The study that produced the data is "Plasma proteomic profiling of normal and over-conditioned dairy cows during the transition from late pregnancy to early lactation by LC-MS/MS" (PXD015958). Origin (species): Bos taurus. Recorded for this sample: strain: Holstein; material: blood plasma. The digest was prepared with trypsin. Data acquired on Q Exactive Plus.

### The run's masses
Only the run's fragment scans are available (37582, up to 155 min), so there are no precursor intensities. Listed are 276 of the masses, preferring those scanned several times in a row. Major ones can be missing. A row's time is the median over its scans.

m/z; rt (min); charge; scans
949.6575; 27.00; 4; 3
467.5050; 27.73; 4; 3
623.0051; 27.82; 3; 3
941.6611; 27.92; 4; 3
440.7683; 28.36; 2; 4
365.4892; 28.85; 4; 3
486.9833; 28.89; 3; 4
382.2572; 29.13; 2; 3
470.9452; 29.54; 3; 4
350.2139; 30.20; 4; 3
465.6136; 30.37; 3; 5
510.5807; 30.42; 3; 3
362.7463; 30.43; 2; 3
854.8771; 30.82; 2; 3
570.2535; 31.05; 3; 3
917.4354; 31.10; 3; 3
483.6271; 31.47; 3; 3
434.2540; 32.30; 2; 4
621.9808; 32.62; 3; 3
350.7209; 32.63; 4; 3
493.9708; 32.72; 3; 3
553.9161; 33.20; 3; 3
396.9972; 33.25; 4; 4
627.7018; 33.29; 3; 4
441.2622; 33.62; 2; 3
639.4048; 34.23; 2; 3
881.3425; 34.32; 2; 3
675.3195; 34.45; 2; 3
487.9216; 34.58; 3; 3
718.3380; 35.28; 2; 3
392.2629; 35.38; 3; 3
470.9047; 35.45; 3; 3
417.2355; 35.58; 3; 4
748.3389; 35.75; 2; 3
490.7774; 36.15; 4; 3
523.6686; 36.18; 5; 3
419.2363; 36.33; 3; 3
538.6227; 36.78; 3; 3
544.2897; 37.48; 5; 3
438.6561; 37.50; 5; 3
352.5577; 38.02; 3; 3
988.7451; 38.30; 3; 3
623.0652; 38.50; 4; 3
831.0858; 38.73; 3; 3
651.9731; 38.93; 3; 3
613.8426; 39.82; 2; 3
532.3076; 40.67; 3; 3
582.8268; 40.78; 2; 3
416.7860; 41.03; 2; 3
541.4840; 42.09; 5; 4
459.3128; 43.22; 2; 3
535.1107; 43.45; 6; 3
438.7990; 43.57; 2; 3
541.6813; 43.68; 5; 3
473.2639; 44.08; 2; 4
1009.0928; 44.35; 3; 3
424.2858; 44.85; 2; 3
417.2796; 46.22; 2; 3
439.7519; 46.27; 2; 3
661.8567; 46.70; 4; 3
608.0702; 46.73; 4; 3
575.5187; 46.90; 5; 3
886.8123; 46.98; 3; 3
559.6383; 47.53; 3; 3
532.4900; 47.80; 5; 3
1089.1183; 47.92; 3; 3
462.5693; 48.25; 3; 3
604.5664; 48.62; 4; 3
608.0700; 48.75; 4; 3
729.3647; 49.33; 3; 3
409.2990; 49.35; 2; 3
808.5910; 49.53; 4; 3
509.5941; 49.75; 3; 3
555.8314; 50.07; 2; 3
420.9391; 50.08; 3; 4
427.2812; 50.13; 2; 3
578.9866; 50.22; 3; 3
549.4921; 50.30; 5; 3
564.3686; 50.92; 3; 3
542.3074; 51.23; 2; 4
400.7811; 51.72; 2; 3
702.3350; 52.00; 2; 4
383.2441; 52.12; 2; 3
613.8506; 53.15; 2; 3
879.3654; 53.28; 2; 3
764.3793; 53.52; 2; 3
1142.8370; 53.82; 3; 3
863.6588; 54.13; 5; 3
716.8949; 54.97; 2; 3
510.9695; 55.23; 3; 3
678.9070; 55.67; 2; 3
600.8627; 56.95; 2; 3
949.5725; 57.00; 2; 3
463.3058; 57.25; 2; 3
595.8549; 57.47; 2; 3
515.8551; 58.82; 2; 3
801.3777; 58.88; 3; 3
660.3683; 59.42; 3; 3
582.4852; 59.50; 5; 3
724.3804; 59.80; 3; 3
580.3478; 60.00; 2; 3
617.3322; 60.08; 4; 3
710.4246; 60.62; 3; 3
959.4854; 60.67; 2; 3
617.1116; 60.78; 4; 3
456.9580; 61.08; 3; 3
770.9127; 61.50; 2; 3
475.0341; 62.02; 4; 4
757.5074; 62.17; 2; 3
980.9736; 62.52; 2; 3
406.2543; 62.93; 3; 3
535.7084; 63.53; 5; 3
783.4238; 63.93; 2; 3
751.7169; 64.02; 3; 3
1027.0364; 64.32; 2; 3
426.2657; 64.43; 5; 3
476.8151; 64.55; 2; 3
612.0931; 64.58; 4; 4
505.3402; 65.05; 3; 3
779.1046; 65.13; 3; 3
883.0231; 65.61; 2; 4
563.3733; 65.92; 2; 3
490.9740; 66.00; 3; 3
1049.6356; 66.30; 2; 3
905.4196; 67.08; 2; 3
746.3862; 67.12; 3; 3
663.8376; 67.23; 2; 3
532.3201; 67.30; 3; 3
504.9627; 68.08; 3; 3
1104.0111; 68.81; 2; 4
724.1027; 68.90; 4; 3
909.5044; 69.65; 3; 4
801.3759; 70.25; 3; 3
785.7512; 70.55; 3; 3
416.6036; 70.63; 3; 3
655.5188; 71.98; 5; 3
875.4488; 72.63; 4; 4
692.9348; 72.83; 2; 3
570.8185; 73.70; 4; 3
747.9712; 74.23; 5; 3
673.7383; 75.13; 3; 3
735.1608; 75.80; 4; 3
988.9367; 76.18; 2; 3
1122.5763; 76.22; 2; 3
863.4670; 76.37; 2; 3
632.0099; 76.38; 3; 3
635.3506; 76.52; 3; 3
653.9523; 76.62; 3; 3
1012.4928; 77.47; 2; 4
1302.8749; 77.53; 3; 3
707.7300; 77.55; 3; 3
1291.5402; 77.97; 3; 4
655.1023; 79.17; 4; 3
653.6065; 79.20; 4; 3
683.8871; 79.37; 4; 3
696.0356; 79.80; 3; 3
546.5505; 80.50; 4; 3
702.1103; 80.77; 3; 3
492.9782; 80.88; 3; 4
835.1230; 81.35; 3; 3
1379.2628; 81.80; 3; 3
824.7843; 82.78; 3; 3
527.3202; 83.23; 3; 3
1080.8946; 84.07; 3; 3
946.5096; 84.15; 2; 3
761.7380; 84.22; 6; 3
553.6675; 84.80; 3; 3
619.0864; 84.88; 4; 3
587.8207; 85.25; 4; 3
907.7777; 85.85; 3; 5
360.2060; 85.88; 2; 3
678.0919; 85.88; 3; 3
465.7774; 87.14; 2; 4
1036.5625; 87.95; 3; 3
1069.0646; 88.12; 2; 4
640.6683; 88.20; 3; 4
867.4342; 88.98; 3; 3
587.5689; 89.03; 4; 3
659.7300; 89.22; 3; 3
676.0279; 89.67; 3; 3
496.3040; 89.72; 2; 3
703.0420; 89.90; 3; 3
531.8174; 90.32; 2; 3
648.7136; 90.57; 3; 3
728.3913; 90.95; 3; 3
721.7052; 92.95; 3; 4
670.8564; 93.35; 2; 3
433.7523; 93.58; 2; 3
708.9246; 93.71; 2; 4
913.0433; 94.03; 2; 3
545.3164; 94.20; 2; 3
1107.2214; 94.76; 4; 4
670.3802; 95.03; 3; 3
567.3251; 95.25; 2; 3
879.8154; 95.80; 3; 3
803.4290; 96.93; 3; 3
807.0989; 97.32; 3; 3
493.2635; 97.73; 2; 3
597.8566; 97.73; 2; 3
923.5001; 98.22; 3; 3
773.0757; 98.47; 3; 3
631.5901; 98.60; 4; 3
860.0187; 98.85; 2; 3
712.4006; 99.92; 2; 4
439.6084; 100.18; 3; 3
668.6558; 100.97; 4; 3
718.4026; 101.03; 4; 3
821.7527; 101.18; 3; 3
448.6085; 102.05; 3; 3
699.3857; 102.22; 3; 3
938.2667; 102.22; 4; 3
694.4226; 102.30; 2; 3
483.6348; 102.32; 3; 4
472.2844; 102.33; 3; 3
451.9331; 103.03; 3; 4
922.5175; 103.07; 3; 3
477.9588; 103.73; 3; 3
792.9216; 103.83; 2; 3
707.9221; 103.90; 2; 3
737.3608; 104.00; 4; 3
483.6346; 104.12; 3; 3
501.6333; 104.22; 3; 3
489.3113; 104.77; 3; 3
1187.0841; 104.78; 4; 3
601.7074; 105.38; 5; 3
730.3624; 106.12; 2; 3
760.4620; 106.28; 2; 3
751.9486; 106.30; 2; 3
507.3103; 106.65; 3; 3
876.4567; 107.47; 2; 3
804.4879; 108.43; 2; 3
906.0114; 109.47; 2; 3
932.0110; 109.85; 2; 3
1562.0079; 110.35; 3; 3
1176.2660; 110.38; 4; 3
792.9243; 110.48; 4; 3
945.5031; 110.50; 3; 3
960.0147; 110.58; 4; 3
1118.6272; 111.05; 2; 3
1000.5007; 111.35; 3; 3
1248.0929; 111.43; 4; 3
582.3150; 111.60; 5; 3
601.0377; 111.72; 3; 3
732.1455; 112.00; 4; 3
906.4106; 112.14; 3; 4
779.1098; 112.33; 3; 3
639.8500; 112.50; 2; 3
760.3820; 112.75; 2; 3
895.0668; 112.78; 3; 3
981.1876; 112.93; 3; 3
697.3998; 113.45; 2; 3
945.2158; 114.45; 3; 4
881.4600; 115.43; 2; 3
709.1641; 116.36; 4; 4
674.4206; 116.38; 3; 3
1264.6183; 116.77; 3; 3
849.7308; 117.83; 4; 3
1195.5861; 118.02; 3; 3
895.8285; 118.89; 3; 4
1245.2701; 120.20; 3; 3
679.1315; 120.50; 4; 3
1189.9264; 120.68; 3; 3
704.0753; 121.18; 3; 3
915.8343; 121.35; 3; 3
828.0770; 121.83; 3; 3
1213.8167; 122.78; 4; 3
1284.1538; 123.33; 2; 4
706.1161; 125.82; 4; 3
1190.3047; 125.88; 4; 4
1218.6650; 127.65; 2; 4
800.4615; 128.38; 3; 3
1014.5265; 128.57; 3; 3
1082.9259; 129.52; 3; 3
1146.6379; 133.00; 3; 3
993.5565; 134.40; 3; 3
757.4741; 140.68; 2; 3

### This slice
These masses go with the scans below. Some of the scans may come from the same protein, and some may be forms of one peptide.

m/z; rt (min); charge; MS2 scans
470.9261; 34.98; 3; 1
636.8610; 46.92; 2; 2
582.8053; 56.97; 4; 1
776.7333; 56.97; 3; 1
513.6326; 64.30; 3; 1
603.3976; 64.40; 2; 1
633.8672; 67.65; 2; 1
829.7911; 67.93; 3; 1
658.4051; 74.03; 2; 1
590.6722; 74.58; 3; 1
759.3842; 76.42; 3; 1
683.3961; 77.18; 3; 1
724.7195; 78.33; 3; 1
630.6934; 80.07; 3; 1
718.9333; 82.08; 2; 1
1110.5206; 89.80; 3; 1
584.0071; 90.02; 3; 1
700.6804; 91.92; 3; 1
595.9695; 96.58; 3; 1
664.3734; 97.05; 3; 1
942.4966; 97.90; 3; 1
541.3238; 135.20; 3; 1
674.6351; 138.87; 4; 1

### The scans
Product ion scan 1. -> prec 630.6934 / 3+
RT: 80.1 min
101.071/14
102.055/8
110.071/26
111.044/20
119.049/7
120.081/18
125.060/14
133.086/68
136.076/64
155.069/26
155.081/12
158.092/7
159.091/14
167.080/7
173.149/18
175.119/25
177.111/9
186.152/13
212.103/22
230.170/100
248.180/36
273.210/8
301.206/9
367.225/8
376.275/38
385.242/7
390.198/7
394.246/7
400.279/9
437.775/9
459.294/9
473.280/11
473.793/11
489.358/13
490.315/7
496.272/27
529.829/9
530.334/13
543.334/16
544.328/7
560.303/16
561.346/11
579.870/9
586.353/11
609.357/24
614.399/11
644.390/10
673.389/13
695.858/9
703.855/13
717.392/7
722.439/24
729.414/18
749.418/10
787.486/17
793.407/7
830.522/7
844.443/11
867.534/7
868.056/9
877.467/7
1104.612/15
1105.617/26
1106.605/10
Potential peptides:
1. (+229.16)-HELLPNLN(+0.98)DLVAVGR (confidence 0.95)
Protein: Paraoxonase (PON1, Q2KIW1)
Assignments: {"102.055": "Imm-E", "110.071": "Imm-H", "158.092": "y(1)-NH3", "175.119": "y(1)", "230.170": "whole tag", "367.225": "b(1)", "496.272": "b(2)", "609.357": "b(3)", "614.399": "y(6)", "722.439": "b(4)", "729.414": "y(7)", "844.443": "y(8)"}

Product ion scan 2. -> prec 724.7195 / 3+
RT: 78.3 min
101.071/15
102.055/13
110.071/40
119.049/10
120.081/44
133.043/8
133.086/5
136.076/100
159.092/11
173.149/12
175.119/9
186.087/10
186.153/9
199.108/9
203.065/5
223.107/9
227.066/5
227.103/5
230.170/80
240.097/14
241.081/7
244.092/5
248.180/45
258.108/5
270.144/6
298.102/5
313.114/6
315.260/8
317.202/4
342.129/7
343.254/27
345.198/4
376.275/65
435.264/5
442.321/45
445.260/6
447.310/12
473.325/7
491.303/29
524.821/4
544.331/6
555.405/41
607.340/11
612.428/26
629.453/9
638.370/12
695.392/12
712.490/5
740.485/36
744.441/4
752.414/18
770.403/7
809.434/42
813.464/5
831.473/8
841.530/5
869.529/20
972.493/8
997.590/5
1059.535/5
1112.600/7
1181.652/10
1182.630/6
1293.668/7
Potential peptides:
1. (+229.16)-IVLGQEQDSYGGGFDK(+229.16) at M+1 (confidence 0.99)
Protein: Serum amyloid P-component (APCS, Q3T004)
Assignments: {"101.071": "Imm-Q", "102.055": "Imm-E", "120.081": "Imm-F", "136.076": "Imm-Y", "186.087": "GQ internal", "203.065": "DS internal", "230.170": "whole tag", "240.097": "QE-H2O internal", "244.092": "QD internal", "258.108": "QE internal", "315.260": "a(1)", "343.254": "b(1)", "376.275": "y(1)", "442.321": "b(2)", "491.303": "y(2)", "555.405": "b(3)", "612.428": "b(4)", "638.370": "y(3)", "695.392": "y(4)", "712.490": "a(5)", "740.485": "b(5)", "752.414": "y(5)", "809.434": "y(6)", "841.530": "a(6)", "869.529": "b(6)", "972.493": "y(7)", "997.590": "b(7)", "1059.535": "y(8)"}

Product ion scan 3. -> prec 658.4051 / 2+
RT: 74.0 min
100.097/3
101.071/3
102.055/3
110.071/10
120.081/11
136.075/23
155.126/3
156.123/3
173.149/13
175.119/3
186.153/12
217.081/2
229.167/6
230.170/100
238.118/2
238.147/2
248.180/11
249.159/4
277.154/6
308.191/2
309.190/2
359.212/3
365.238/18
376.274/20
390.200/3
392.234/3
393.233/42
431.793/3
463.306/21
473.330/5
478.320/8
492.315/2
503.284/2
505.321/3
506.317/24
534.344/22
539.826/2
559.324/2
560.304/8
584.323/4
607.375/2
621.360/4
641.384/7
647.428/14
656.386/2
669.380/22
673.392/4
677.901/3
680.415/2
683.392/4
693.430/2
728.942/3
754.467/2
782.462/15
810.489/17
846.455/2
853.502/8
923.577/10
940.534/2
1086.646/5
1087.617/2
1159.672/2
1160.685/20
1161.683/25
Potential peptides:
1. (+229.16)-YLYLASK(+229.16) (confidence 0.99)
Protein: Primary amine oxidase, liver isozyme (Q29437) (or a close relative)
Assignments: {"136.075": "Imm-Y", "230.170": "whole tag", "249.159": "LY-CO internal", "277.154": "LY internal", "365.238": "a(1)", "376.274": "y(1)", "393.233": "b(1)", "463.306": "y(2)", "478.320": "a(2)", "506.317": "b(2)", "534.344": "y(3)", "641.384": "a(3)", "647.428": "y(4)", "669.380": "b(3)", "754.467": "a(4)", "782.462": "b(4)", "810.489": "y(5)", "853.502": "b(5)", "923.577": "y(6)", "940.534": "b(6)"}

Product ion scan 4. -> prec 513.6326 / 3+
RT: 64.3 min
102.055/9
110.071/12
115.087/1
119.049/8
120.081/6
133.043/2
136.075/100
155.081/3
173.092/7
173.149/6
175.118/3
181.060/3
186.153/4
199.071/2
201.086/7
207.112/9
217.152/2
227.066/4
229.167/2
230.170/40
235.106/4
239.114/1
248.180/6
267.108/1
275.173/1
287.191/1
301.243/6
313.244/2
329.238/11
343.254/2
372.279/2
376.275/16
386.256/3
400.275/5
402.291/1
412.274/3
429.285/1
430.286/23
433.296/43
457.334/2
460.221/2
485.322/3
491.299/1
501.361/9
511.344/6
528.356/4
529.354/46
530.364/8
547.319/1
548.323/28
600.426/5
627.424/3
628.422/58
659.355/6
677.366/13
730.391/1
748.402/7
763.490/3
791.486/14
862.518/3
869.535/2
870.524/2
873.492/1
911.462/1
Potential peptides:
1. (+229.16)-VTVVYAEDGK(+229.16) (confidence 0.99)
Protein: Paraoxonase (PON1, Q2KIW1)
Assignments: {"102.055": "Imm-E", "136.075": "Imm-Y", "173.092": "AE-CO internal", "201.086": "AE internal", "207.112": "YA-CO internal", "217.152": "y(2)++", "230.170": "whole tag", "235.106": "YA internal", "301.243": "a(1)", "329.238": "b(1)", "376.275": "y(1)", "402.291": "a(2)", "412.274": "b(2)-H2O", "430.286": "b(2)", "433.296": "y(2)", "501.361": "a(3)", "511.344": "b(3)-H2O", "529.354": "b(3)", "548.323": "y(3)", "600.426": "a(4)", "628.422": "b(4)", "659.355": "y(4)-H2O", "677.366": "y(4)", "730.391": "y(5)-H2O", "748.402": "y(5)", "763.490": "a(5)", "791.486": "b(5)", "862.518": "b(6)", "911.462": "y(6)"}

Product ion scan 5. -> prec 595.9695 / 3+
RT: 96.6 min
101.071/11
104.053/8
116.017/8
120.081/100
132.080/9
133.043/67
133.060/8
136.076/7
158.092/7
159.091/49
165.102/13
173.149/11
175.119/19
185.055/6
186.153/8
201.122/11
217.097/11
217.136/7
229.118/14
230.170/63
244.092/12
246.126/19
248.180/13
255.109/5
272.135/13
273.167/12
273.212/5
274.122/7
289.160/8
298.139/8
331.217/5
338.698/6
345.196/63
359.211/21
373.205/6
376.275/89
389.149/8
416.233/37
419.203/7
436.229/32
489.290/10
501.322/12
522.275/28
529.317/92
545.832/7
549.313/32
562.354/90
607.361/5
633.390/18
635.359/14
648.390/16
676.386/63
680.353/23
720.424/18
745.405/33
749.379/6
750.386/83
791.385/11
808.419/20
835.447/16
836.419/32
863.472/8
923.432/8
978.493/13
Potential peptides:
1. (+229.16)-EYLDIDQMIFNR (confidence 0.90)
Protein: Primary amine oxidase, liver isozyme (Q29437) (or a close relative)
Assignments: {"101.071": "Imm-Q", "104.053": "Imm-M", "120.081": "Imm-F", "136.076": "Imm-Y", "158.092": "y(1)-NH3", "175.119": "y(1)", "230.170": "whole tag", "272.135": "y(2)-NH3", "289.160": "y(2)", "331.217": "a(1)", "359.211": "b(1)", "419.203": "y(3)-NH3", "436.229": "y(3)", "522.275": "b(2)", "549.313": "y(4)", "607.361": "a(3)", "635.359": "b(3)", "680.353": "y(5)", "750.386": "b(4)", "791.385": "y(6)-NH3", "808.419": "y(6)", "863.472": "b(5)", "923.432": "y(7)", "978.493": "b(6)"}

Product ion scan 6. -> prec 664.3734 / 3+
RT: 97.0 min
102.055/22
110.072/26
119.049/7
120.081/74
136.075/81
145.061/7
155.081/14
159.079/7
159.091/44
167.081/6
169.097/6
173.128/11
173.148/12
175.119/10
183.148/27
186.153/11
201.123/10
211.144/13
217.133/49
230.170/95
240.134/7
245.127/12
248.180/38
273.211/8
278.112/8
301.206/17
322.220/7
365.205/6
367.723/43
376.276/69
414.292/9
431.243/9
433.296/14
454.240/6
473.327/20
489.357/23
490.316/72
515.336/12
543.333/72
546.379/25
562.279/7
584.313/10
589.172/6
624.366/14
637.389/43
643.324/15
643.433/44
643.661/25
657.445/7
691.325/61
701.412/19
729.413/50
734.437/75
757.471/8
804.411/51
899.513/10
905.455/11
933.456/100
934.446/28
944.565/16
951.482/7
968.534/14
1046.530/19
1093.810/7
Potential peptides:
1. (+229.16)-NSMEIEIPLPFGGK(+229.16) at M+1 (confidence 0.99)
Protein: Apolipoprotein B (APOB, E1BNR0)
Assignments: {"102.055": "Imm-E", "120.081": "Imm-F", "230.170": "whole tag", "367.723": "y(5)++", "376.276": "y(1)", "431.243": "b(2)", "433.296": "y(2)", "490.316": "y(3)", "562.279": "b(3)", "637.389": "y(4)", "691.325": "b(4)", "734.437": "y(5)", "804.411": "b(5)", "905.455": "a(6)", "933.456": "b(6)", "944.565": "y(7)", "1046.530": "b(7)"}

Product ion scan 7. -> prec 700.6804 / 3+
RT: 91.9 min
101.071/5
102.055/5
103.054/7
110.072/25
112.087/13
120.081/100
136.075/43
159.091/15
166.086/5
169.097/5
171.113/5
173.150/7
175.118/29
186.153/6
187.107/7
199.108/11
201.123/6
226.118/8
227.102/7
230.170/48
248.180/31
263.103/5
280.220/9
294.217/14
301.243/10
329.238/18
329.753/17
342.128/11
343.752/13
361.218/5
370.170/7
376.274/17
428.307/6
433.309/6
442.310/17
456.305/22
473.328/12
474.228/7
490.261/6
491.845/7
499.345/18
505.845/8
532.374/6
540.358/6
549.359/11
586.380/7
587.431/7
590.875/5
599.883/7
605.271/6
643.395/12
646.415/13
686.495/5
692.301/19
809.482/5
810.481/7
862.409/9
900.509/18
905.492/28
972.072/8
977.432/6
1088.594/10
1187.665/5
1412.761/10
Potential peptides:
1. (+229.16)-VVASGFDFAN(+0.98)GISMSPDR (confidence 0.90)
Protein: Paraoxonase (PON1, Q2KIW1)
Assignments: {"112.087": "Imm-R-NH3", "120.081": "Imm-F", "175.118": "y(1)", "230.170": "whole tag", "301.243": "a(1)", "329.238": "b(1)", "370.170": "y(3)-NH3", "428.307": "b(2)", "474.228": "y(4)", "499.345": "b(3)", "586.380": "b(4)", "605.271": "y(5)", "643.395": "b(5)", "692.301": "y(6)", "862.409": "y(8)", "905.492": "b(7)", "977.432": "y(9)"}

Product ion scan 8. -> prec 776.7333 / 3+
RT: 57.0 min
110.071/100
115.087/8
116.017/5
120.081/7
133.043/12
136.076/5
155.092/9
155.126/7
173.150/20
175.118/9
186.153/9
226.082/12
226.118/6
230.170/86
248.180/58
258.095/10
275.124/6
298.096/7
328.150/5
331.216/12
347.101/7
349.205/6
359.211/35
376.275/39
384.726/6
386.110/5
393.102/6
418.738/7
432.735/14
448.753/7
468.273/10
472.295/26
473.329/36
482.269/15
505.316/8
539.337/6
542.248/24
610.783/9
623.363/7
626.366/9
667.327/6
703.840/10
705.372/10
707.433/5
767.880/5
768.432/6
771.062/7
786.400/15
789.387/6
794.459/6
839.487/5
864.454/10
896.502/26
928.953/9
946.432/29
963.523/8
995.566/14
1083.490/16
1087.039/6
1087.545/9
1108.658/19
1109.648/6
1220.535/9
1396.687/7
Potential peptides:
1. (+229.16)-ELPQAAGVLHHC(+57.02)C(+57.02)SYK(+229.16) (confidence 0.90)
Protein: Primary amine oxidase, liver isozyme (Q29437) (or a close relative)
Assignments: {"110.071": "Imm-H", "133.043": "Imm-C(cam)", "136.076": "Imm-Y", "226.118": "PQ internal", "230.170": "whole tag", "275.124": "HH internal", "298.096": "HC(+57.02) internal", "331.216": "a(1)", "359.211": "b(1)", "376.275": "y(1)", "472.295": "b(2)", "539.337": "y(2)", "542.248": "y(6)++", "610.783": "y(7)++", "623.363": "b(10)++", "626.366": "y(3)", "667.327": "y(8)++", "768.432": "b(5)", "771.062": "precursor-NH3+++", "786.400": "y(4)", "839.487": "b(6)", "896.502": "b(7)", "928.953": "y(14)++", "946.432": "y(5)", "995.566": "b(8)", "1083.490": "y(6)", "1108.658": "b(9)", "1220.535": "y(7)"}

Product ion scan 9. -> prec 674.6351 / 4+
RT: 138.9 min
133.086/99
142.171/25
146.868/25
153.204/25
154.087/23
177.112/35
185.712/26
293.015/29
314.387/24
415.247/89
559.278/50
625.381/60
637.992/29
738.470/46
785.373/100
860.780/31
Potential peptides:
1. (+229.16)-ANPLLIDAVTYLVALIPEPSAER at M+1 (confidence 0.60)
Protein: Apolipoprotein B (APOB, E1BNR0), if the peptide is right
Assignments: {"415.247": "b(2)", "559.278": "y(5)", "625.381": "b(4)", "738.470": "b(5)", "785.373": "y(7)"}

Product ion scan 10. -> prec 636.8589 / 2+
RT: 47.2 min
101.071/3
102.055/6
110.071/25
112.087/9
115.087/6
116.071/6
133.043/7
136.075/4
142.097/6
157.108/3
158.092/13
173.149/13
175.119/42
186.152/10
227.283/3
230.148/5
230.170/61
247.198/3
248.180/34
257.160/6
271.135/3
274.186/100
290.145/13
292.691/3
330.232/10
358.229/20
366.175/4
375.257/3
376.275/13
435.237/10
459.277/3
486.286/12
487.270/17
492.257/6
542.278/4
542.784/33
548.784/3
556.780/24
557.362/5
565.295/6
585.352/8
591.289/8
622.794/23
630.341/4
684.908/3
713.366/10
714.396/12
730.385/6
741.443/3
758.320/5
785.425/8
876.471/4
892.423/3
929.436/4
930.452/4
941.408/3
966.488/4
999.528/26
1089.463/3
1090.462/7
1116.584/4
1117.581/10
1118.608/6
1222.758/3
Potential peptides:
1. (+229.16)-QQVEAVDVR (confidence 0.99)
Protein: Apolipoprotein B (APOB, E1BNR0)
Assignments: {"101.071": "Imm-Q", "102.055": "Imm-E", "112.087": "Imm-R-NH3", "157.108": "y(1)-H2O", "158.092": "y(1)-NH3", "175.119": "y(1)", "230.170": "whole tag", "257.160": "y(2)-NH3", "274.186": "y(2)", "330.232": "a(1)", "358.229": "b(1)", "486.286": "b(2)", "557.362": "a(3)", "585.352": "b(3)", "714.396": "b(4)", "999.528": "b(7)"}

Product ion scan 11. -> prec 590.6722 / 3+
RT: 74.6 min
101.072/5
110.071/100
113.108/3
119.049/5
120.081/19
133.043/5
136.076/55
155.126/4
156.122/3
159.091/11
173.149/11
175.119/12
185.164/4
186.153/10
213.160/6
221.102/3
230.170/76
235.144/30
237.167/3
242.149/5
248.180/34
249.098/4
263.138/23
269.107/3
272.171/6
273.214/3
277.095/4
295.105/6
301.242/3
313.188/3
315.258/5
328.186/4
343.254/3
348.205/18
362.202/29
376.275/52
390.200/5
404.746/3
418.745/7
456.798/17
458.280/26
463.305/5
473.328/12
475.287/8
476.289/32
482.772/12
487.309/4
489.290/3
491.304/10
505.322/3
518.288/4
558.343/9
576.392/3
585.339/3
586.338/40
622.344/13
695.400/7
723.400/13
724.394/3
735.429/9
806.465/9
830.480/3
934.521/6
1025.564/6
Potential peptides:
1. (+229.16)-IDQHIQALMDK(+229.16) (confidence 0.99)
Protein: Apolipoprotein B (APOB, E1BNR0)
Assignments: {"101.072": "Imm-Q", "110.071": "Imm-H", "230.170": "whole tag", "242.149": "IQ internal", "313.188": "IQA internal", "315.258": "a(1)", "343.254": "b(1)", "362.202": "b(4)++", "376.275": "y(1)", "418.745": "b(5)++", "458.280": "b(2)", "482.772": "b(6)++", "491.304": "y(2)", "518.288": "b(7)++", "558.343": "a(3)", "586.338": "b(3)", "622.344": "y(3)", "695.400": "a(4)", "723.400": "b(4)", "735.429": "y(4)", "806.465": "y(5)", "934.521": "y(6)"}

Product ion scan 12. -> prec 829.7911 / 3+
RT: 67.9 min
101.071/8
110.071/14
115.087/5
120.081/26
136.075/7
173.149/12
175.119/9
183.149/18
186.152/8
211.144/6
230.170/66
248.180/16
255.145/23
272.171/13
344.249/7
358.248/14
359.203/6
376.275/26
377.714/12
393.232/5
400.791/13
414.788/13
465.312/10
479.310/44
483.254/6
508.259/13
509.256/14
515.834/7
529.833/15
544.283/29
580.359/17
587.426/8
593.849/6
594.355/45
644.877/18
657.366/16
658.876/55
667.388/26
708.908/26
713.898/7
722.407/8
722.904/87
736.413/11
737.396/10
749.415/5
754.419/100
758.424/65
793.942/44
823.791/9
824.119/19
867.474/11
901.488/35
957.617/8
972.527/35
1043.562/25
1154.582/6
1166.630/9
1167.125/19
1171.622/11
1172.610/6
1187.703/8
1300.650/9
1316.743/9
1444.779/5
Potential peptides:
1. (+229.16)-K(+229.16)QLETEEQAAFPLGGASPR (confidence 0.99)
Protein: Primary amine oxidase, liver isozyme (Q29437) (or a close relative)
Assignments: {"101.071": "Imm-Q", "120.081": "Imm-F", "175.119": "y(1)", "183.149": "PL-CO internal", "211.144": "PL internal", "230.170": "whole tag", "255.145": "y(2)-NH3", "272.171": "y(2)", "358.248": "b(2)++", "359.203": "y(3)", "377.714": "y(8)++", "414.788": "b(3)++", "479.310": "b(4)++", "483.254": "PLGGAS internal", "529.833": "b(5)++", "544.283": "y(6)", "587.426": "b(1)", "594.355": "b(6)++", "657.366": "y(7)", "658.876": "b(7)++", "713.898": "b(8)-H2O++", "722.904": "b(8)++", "736.413": "y(8)-H2O", "737.396": "y(8)-NH3", "749.415": "b(9)-H2O++", "754.419": "y(8)", "758.424": "b(9)++", "793.942": "b(10)++", "823.791": "precursor-H2O+++", "824.119": "precursor-NH3+++", "867.474": "b(11)++", "901.488": "y(9)", "957.617": "b(4)", "972.527": "y(10)", "1043.562": "y(11)", "1171.622": "y(12)", "1187.703": "b(6)", "1316.743": "b(7)"}

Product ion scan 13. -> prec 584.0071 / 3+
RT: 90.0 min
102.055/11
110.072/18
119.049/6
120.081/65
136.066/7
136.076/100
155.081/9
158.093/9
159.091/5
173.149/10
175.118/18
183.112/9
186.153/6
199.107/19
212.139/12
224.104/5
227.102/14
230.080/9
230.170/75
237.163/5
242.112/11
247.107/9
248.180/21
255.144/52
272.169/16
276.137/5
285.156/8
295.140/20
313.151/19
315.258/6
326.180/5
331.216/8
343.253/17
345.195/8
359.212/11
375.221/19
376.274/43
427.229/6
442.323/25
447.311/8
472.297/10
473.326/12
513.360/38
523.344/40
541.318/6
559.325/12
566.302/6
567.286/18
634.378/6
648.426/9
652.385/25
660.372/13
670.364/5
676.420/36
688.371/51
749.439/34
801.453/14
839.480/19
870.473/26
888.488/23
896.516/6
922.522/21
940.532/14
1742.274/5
Potential peptides:
1. (+229.16)-ELSELSLPEFK(+229.16) (confidence 0.99)
Protein: Apolipoprotein B (APOB, E1BNR0)
Assignments: {"102.055": "Imm-E", "120.081": "Imm-F", "230.170": "whole tag", "331.216": "a(1)", "359.212": "b(1)", "375.221": "y(4)++", "376.274": "y(1)", "472.297": "b(2)", "523.344": "y(2)", "541.318": "b(3)-H2O", "559.325": "b(3)", "634.378": "y(3)-H2O", "652.385": "y(3)", "660.372": "a(4)", "670.364": "b(4)-H2O", "688.371": "b(4)", "749.439": "y(4)", "801.453": "b(5)", "870.473": "b(6)-H2O", "888.488": "b(6)"}

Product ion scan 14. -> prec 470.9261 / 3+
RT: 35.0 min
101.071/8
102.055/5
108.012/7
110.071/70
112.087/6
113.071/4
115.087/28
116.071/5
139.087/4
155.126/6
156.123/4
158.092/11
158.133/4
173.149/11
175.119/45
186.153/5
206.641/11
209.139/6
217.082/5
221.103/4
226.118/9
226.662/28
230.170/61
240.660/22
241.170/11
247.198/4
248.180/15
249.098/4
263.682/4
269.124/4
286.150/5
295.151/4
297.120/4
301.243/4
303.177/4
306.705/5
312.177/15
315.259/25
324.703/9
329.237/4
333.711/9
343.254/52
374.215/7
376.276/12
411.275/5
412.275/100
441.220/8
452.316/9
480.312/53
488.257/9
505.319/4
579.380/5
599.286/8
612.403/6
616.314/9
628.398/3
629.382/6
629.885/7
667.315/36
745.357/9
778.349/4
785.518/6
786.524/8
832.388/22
Potential peptides:
1. (+229.16)-LHVSEQNAQR (confidence 0.99)
Protein: Apolipoprotein B (APOB, E1BNR0)
Assignments: {"101.071": "Imm-Q", "102.055": "Imm-E", "110.071": "Imm-H", "112.087": "Imm-R-NH3", "158.092": "y(1)-NH3", "175.119": "y(1)", "217.082": "SE internal", "230.170": "whole tag", "240.660": "b(2)++", "286.150": "y(2)-NH3", "303.177": "y(2)", "315.259": "a(1)", "324.703": "b(4)-H2O++", "333.711": "b(4)++", "343.254": "b(1)", "374.215": "y(3)", "452.316": "a(2)", "480.312": "b(2)", "488.257": "y(4)", "579.380": "b(3)", "599.286": "y(5)-NH3", "616.314": "y(5)", "745.357": "y(6)", "832.388": "y(7)"}

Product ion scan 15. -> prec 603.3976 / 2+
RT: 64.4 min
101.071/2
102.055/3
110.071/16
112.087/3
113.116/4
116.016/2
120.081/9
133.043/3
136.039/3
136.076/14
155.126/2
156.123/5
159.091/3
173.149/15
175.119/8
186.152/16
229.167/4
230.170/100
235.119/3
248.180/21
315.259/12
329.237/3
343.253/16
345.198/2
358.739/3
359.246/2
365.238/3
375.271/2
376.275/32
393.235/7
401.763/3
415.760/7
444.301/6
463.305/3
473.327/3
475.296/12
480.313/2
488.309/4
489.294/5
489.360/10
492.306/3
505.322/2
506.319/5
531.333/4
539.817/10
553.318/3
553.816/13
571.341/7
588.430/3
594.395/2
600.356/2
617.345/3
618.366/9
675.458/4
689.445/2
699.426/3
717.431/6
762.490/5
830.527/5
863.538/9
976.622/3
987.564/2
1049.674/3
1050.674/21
Potential peptides:
1. (+229.16)-LTSSVLK(+229.16) (confidence 0.99)
Protein: Apolipoprotein B (APOB, E1BNR0)
Assignments: {"230.170": "whole tag", "315.259": "a(1)", "343.253": "b(1)", "359.246": "y(1)-NH3", "376.275": "y(1)", "444.301": "b(2)", "489.360": "y(2)", "531.333": "b(3)", "588.430": "y(3)", "594.395": "precursor-H2O++", "600.356": "b(4)-H2O", "618.366": "b(4)", "675.458": "y(4)", "699.426": "b(5)-H2O", "717.431": "b(5)", "762.490": "y(5)", "830.527": "b(6)", "863.538": "y(6)"}

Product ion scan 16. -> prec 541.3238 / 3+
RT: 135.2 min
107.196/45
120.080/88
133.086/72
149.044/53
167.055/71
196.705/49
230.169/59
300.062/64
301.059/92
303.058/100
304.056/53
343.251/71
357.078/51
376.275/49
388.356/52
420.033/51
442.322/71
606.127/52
Potential peptides:
1. (+229.16)-LSQVHSNIHK(+229.16) at M+1 (confidence 0.25)
Protein: Apolipoprotein B (APOB, E1BNR0), if the peptide is right
Assignments: {"230.169": "whole tag", "343.251": "b(1)", "376.275": "y(1)"}

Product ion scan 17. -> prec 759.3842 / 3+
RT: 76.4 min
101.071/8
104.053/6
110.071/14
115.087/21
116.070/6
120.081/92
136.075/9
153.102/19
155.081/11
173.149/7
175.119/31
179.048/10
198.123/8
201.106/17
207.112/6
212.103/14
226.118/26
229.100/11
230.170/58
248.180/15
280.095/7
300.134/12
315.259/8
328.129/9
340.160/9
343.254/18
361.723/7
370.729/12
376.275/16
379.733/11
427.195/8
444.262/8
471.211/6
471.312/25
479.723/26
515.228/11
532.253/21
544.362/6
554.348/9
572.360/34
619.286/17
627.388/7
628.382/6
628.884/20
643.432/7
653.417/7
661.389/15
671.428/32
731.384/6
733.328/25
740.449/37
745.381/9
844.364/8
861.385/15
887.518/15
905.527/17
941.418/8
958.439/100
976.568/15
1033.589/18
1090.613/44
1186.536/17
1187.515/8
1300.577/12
Potential peptides:
1. (+229.16)-IQTVSFAGGPMPQNSPMER (confidence 0.99)
Protein: Primary amine oxidase, liver isozyme (Q29437)
Assignments: {"101.071": "Imm-Q", "104.053": "Imm-M", "120.081": "Imm-F", "155.081": "GP internal", "175.119": "y(1)", "198.123": "PQ-CO internal", "201.106": "PM-CO internal", "212.103": "GGP internal", "226.118": "PQ internal", "229.100": "PM internal", "230.170": "whole tag", "315.259": "a(1)", "340.160": "PQN internal", "343.254": "b(1)", "427.195": "PQNS internal", "471.211": "y(8)-NH3++", "471.312": "b(2)", "479.723": "y(8)++", "515.228": "y(4)-NH3", "532.253": "y(4)", "544.362": "a(3)", "554.348": "b(3)-H2O", "572.360": "b(3)", "619.286": "y(5)", "643.432": "a(4)", "653.417": "b(4)-H2O", "671.428": "b(4)", "733.328": "y(6)", "740.449": "b(5)-H2O", "844.364": "y(7)-NH3", "861.385": "y(7)", "887.518": "b(6)-H2O", "905.527": "b(6)", "941.418": "y(8)-NH3", "958.439": "y(8)", "976.568": "b(7)", "1033.589": "b(8)", "1090.613": "b(9)", "1186.536": "y(10)", "1300.577": "y(12)"}

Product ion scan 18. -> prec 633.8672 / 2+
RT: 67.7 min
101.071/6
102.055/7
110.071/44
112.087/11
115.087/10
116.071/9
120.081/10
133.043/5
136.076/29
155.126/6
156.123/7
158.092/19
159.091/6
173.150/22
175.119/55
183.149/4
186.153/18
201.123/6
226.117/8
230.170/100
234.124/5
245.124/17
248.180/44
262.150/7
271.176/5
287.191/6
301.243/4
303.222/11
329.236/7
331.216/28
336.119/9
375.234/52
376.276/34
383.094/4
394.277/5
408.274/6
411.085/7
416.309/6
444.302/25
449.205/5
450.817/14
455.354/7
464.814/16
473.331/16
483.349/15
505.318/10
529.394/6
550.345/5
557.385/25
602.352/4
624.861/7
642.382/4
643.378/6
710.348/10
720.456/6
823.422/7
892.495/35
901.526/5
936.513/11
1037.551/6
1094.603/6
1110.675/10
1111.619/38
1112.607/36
Potential peptides:
1. (+229.16)-TLIYGDLSR (confidence 0.75)
Assignments: {"112.087": "Imm-R-NH3", "136.076": "Imm-Y", "158.092": "y(1)-NH3", "175.119": "y(1)", "230.170": "whole tag", "245.124": "y(2)-NH3", "262.150": "y(2)", "303.222": "a(1)", "331.216": "b(1)", "336.119": "YGD internal", "375.234": "y(3)", "416.309": "a(2)", "444.302": "b(2)", "449.205": "IYGD internal", "529.394": "a(3)", "557.385": "b(3)", "624.861": "precursor-H2O++", "710.348": "y(6)", "823.422": "y(7)", "892.495": "b(6)", "936.513": "y(8)"}

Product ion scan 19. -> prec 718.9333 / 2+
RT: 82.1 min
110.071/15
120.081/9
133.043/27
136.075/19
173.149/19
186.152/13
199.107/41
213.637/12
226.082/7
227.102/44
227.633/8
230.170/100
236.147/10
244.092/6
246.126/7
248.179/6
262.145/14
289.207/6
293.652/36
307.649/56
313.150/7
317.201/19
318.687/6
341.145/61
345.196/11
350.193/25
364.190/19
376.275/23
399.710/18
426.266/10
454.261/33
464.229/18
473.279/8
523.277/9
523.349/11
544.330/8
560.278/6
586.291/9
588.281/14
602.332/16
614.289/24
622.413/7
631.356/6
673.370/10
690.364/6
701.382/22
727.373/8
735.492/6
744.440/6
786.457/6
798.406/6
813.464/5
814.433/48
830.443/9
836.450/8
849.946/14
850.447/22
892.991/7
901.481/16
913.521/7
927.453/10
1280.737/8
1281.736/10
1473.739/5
Potential peptides:
1. (+229.16)-DNELLVFK(+229.16) at M+1 (confidence 0.75)
Protein: Serum amyloid P-component (APCS, Q3T004), if the peptide is right
Assignments: {"120.081": "Imm-F", "230.170": "whole tag", "317.201": "a(1)", "345.196": "b(1)", "376.275": "y(1)", "523.349": "y(2)", "560.278": "a(3)", "588.281": "b(3)", "622.413": "y(3)", "735.492": "y(4)", "913.521": "b(6)"}

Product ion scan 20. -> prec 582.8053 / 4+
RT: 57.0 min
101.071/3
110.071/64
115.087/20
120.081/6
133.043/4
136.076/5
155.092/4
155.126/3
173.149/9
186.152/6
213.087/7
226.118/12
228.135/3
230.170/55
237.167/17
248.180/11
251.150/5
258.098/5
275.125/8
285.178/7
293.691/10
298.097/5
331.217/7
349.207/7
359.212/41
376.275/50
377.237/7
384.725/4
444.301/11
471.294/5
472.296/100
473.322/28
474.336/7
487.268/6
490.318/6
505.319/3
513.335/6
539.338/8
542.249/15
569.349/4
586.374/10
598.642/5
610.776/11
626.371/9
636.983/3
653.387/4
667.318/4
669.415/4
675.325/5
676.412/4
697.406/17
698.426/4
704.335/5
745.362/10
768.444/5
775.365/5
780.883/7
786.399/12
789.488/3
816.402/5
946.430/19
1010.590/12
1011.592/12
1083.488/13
Same neutral mass as scan 8, in a different charge state and at about the same time. Recurring here: that scan's y(2), y(3), y(4), y(5), y(6), y(6)++, y(7)++ and y(8)++.
Potential peptides:
1. (+229.16)-ELPQAAGVLHHC(+57.02)C(+57.02)SYK(+229.16) (confidence 0.99)
Protein: Primary amine oxidase, liver isozyme (Q29437) (or a close relative)
Assignments: {"101.071": "Imm-Q", "110.071": "Imm-H", "133.043": "Imm-C(cam)", "136.076": "Imm-Y", "226.118": "PQ internal", "228.135": "AGV internal", "230.170": "whole tag", "251.150": "LH internal", "275.125": "HH internal", "298.097": "HC(+57.02) internal", "331.217": "a(1)", "359.212": "b(1)", "376.275": "y(1)", "444.301": "a(2)", "472.296": "b(2)", "539.338": "y(2)", "542.249": "y(6)++", "569.349": "b(3)", "610.776": "y(7)++", "626.371": "y(3)", "667.318": "y(8)++", "669.415": "a(4)", "697.406": "b(4)", "745.362": "y(10)++", "768.444": "b(5)", "780.883": "y(11)++", "786.399": "y(4)", "816.402": "y(12)++", "946.430": "y(5)", "1083.488": "y(6)"}

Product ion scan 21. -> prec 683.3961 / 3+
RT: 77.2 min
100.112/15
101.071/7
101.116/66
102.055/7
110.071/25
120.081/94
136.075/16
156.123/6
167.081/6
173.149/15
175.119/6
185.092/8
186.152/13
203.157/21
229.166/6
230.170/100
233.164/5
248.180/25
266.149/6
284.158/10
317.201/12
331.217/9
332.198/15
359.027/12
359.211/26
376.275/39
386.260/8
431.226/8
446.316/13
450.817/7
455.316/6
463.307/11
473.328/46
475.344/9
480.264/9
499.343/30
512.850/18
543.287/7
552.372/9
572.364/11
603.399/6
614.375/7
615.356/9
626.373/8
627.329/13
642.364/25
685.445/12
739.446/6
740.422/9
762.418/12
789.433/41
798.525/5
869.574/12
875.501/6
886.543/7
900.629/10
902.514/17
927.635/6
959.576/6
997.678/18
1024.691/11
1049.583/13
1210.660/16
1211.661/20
Potential peptides:
1. (+229.16)-ITQLLSGEQNEQVK(+229.16) at M+3 (confidence 0.80)
Protein: Apolipoprotein B (APOB, E1BNR0), if the peptide is right
Assignments: {"101.071": "Imm-Q", "102.055": "Imm-E", "230.170": "whole tag", "376.275": "y(1)", "475.344": "y(2)", "543.287": "y(7)-H2O++", "572.364": "b(3)", "603.399": "y(3)", "685.445": "b(4)", "798.525": "b(5)"}

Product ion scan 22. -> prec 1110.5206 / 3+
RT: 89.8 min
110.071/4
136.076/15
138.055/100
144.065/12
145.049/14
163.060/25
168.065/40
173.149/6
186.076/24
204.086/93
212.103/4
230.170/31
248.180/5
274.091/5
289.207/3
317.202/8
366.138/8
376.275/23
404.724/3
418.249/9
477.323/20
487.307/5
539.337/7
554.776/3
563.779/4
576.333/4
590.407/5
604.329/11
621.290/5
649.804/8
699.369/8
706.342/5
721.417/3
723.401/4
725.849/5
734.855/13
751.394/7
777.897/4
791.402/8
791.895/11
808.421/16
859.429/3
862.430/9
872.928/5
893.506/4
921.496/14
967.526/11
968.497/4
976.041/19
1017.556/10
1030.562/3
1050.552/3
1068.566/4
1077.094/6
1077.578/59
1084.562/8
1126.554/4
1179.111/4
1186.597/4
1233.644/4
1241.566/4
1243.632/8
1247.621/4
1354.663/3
Potential peptides:
1. (+229.16)-STWFGIYYN(+1378.48)ITK(+229.16) (confidence 0.90)
Protein: Primary amine oxidase, liver isozyme (Q29437)
Assignments: {"136.076": "Imm-Y", "138.055": "ox HexNAc fragment", "144.065": "ox HexNAc fragment", "168.065": "ox HexNAc-2H2O", "186.076": "ox HexNAc-H2O", "204.086": "ox HexNAc", "230.170": "whole tag", "289.207": "a(1)", "317.202": "b(1)", "366.138": "ox HexHexNAc", "376.275": "y(1)", "418.249": "b(2)", "477.323": "y(2)", "576.333": "a(3)", "590.407": "y(3)", "604.329": "b(3)", "723.401": "a(4)", "751.394": "b(4)", "808.421": "b(5)", "893.506": "a(6)", "921.496": "b(6)", "976.041": "Y0++", "1077.578": "Y1++", "1084.562": "b(7)", "1179.111": "Y2++", "1247.621": "b(8)"}

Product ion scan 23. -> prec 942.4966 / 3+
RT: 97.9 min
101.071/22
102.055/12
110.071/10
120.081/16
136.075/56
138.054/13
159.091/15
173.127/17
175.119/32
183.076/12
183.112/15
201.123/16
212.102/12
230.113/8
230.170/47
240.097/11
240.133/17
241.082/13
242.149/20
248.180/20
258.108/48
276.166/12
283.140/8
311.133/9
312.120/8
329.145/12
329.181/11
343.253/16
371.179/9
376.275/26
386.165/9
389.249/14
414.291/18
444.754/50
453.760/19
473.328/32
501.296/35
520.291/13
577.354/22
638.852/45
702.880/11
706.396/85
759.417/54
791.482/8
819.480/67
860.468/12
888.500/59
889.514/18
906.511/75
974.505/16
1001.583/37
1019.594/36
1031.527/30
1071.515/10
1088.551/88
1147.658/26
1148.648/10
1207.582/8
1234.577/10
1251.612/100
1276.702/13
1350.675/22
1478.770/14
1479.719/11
Potential peptides:
1. (+229.16)-LAYEISLQEAGAVYGGNTPAAMLTR (confidence 0.99)
Protein: Primary amine oxidase, liver isozyme (Q29437)
Assignments: {"101.071": "Imm-Q", "102.055": "Imm-E", "136.075": "Imm-Y", "173.127": "IS-CO internal", "175.119": "y(1)", "183.112": "IS-H2O internal", "201.123": "IS internal", "230.113": "QE-CO internal", "230.170": "whole tag", "240.097": "QE-H2O internal", "240.133": "PAA internal", "242.149": "LQ internal", "258.108": "QE internal", "276.166": "y(2)", "311.133": "QEA-H2O internal", "329.145": "QEA internal", "329.181": "SLQ internal", "343.253": "b(1)", "386.165": "QEAG internal", "389.249": "y(3)", "414.291": "b(2)", "520.291": "y(4)", "577.354": "b(3)", "706.396": "b(4)", "759.417": "y(7)", "791.482": "a(5)", "819.480": "b(5)", "860.468": "y(8)", "888.500": "b(6)-H2O", "906.511": "b(6)", "974.505": "y(9)", "1001.583": "b(7)-H2O", "1019.594": "b(7)", "1031.527": "y(10)", "1071.515": "y(11)-NH3", "1088.551": "y(11)", "1147.658": "b(8)", "1234.577": "y(12)-NH3", "1251.612": "y(12)", "1276.702": "b(9)", "1350.675": "y(13)"}

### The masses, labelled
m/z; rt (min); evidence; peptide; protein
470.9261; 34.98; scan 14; (+229.16)-LHVSEQNAQR; APOB
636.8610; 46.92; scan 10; (+229.16)-QQVEAVDVR; APOB
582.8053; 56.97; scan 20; (+229.16)-ELPQAAGVLHHC(+57.02)C(+57.02)SYK(+229.16); Primary amine oxidase, liver isozyme (Q29437) (or a close relative)
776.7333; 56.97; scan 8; (+229.16)-ELPQAAGVLHHC(+57.02)C(+57.02)SYK(+229.16); Primary amine oxidase, liver isozyme (Q29437) (or a close relative)
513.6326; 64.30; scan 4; (+229.16)-VTVVYAEDGK(+229.16); PON1
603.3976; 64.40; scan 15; (+229.16)-LTSSVLK(+229.16); APOB
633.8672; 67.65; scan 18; (+229.16)-TLIYGDLSR (uncertain); -
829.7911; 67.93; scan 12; (+229.16)-K(+229.16)QLETEEQAAFPLGGASPR; Primary amine oxidase, liver isozyme (Q29437) (or a close relative)
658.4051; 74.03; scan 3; (+229.16)-YLYLASK(+229.16); Primary amine oxidase, liver isozyme (Q29437) (or a close relative)
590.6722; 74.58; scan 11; (+229.16)-IDQHIQALMDK(+229.16); APOB
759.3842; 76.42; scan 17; (+229.16)-IQTVSFAGGPMPQNSPMER; Primary amine oxidase, liver isozyme (Q29437)
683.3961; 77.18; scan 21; (+229.16)-ITQLLSGEQNEQVK(+229.16) at M+3 (uncertain); APOB, if the peptide is right
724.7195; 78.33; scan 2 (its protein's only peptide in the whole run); (+229.16)-IVLGQEQDSYGGGFDK(+229.16) at M+1; APCS (rests on one peptide)
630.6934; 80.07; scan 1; (+229.16)-HELLPNLN(+0.98)DLVAVGR; PON1
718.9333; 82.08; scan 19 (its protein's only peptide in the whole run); (+229.16)-DNELLVFK(+229.16) at M+1 (uncertain); APCS, if the peptide is right (rests on one peptide)
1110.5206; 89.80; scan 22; (+229.16)-STWFGIYYN(+1378.48)ITK(+229.16); Primary amine oxidase, liver isozyme (Q29437)
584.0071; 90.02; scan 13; (+229.16)-ELSELSLPEFK(+229.16); APOB
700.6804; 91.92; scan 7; (+229.16)-VVASGFDFAN(+0.98)GISMSPDR; PON1
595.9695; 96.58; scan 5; (+229.16)-EYLDIDQMIFNR; Primary amine oxidase, liver isozyme (Q29437) (or a close relative)
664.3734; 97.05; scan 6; (+229.16)-NSMEIEIPLPFGGK(+229.16) at M+1; APOB
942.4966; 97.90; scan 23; (+229.16)-LAYEISLQEAGAVYGGNTPAAMLTR; Primary amine oxidase, liver isozyme (Q29437)
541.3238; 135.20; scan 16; (+229.16)-LSQVHSNIHK(+229.16) at M+1 (only a guess); APOB, if the peptide is right
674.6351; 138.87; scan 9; (+229.16)-ANPLLIDAVTYLVALIPEPSAER at M+1 (uncertain); APOB, if the peptide is right

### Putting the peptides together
- Scans 1, 4 and 7: 3 peptides of Paraoxonase (PON1, Q2KIW1). These scans cover residues 161-175, 215-232 and 317-326 of its 355 residues.
- Scans 3, 5, 8, 12, 17, 20, 22 and 23: 7 peptides of Primary amine oxidase, liver isozyme (Q29437). These scans cover residues 174-201, 223-234, 358-382, 566-591 and 604-622 of its 762 residues. 4 of the peptides could also come from a close relative.
- Scans 6, 10, 11, 13, 14 and 15: 6 peptides of Apolipoprotein B (APOB, E1BNR0). These scans cover residues 332-341, 503-509, 1289-1302, 2278-2286, 2341-2351 and 3303-3313 of its 4567 residues. Scans 9, 16 and 21 may belong here too.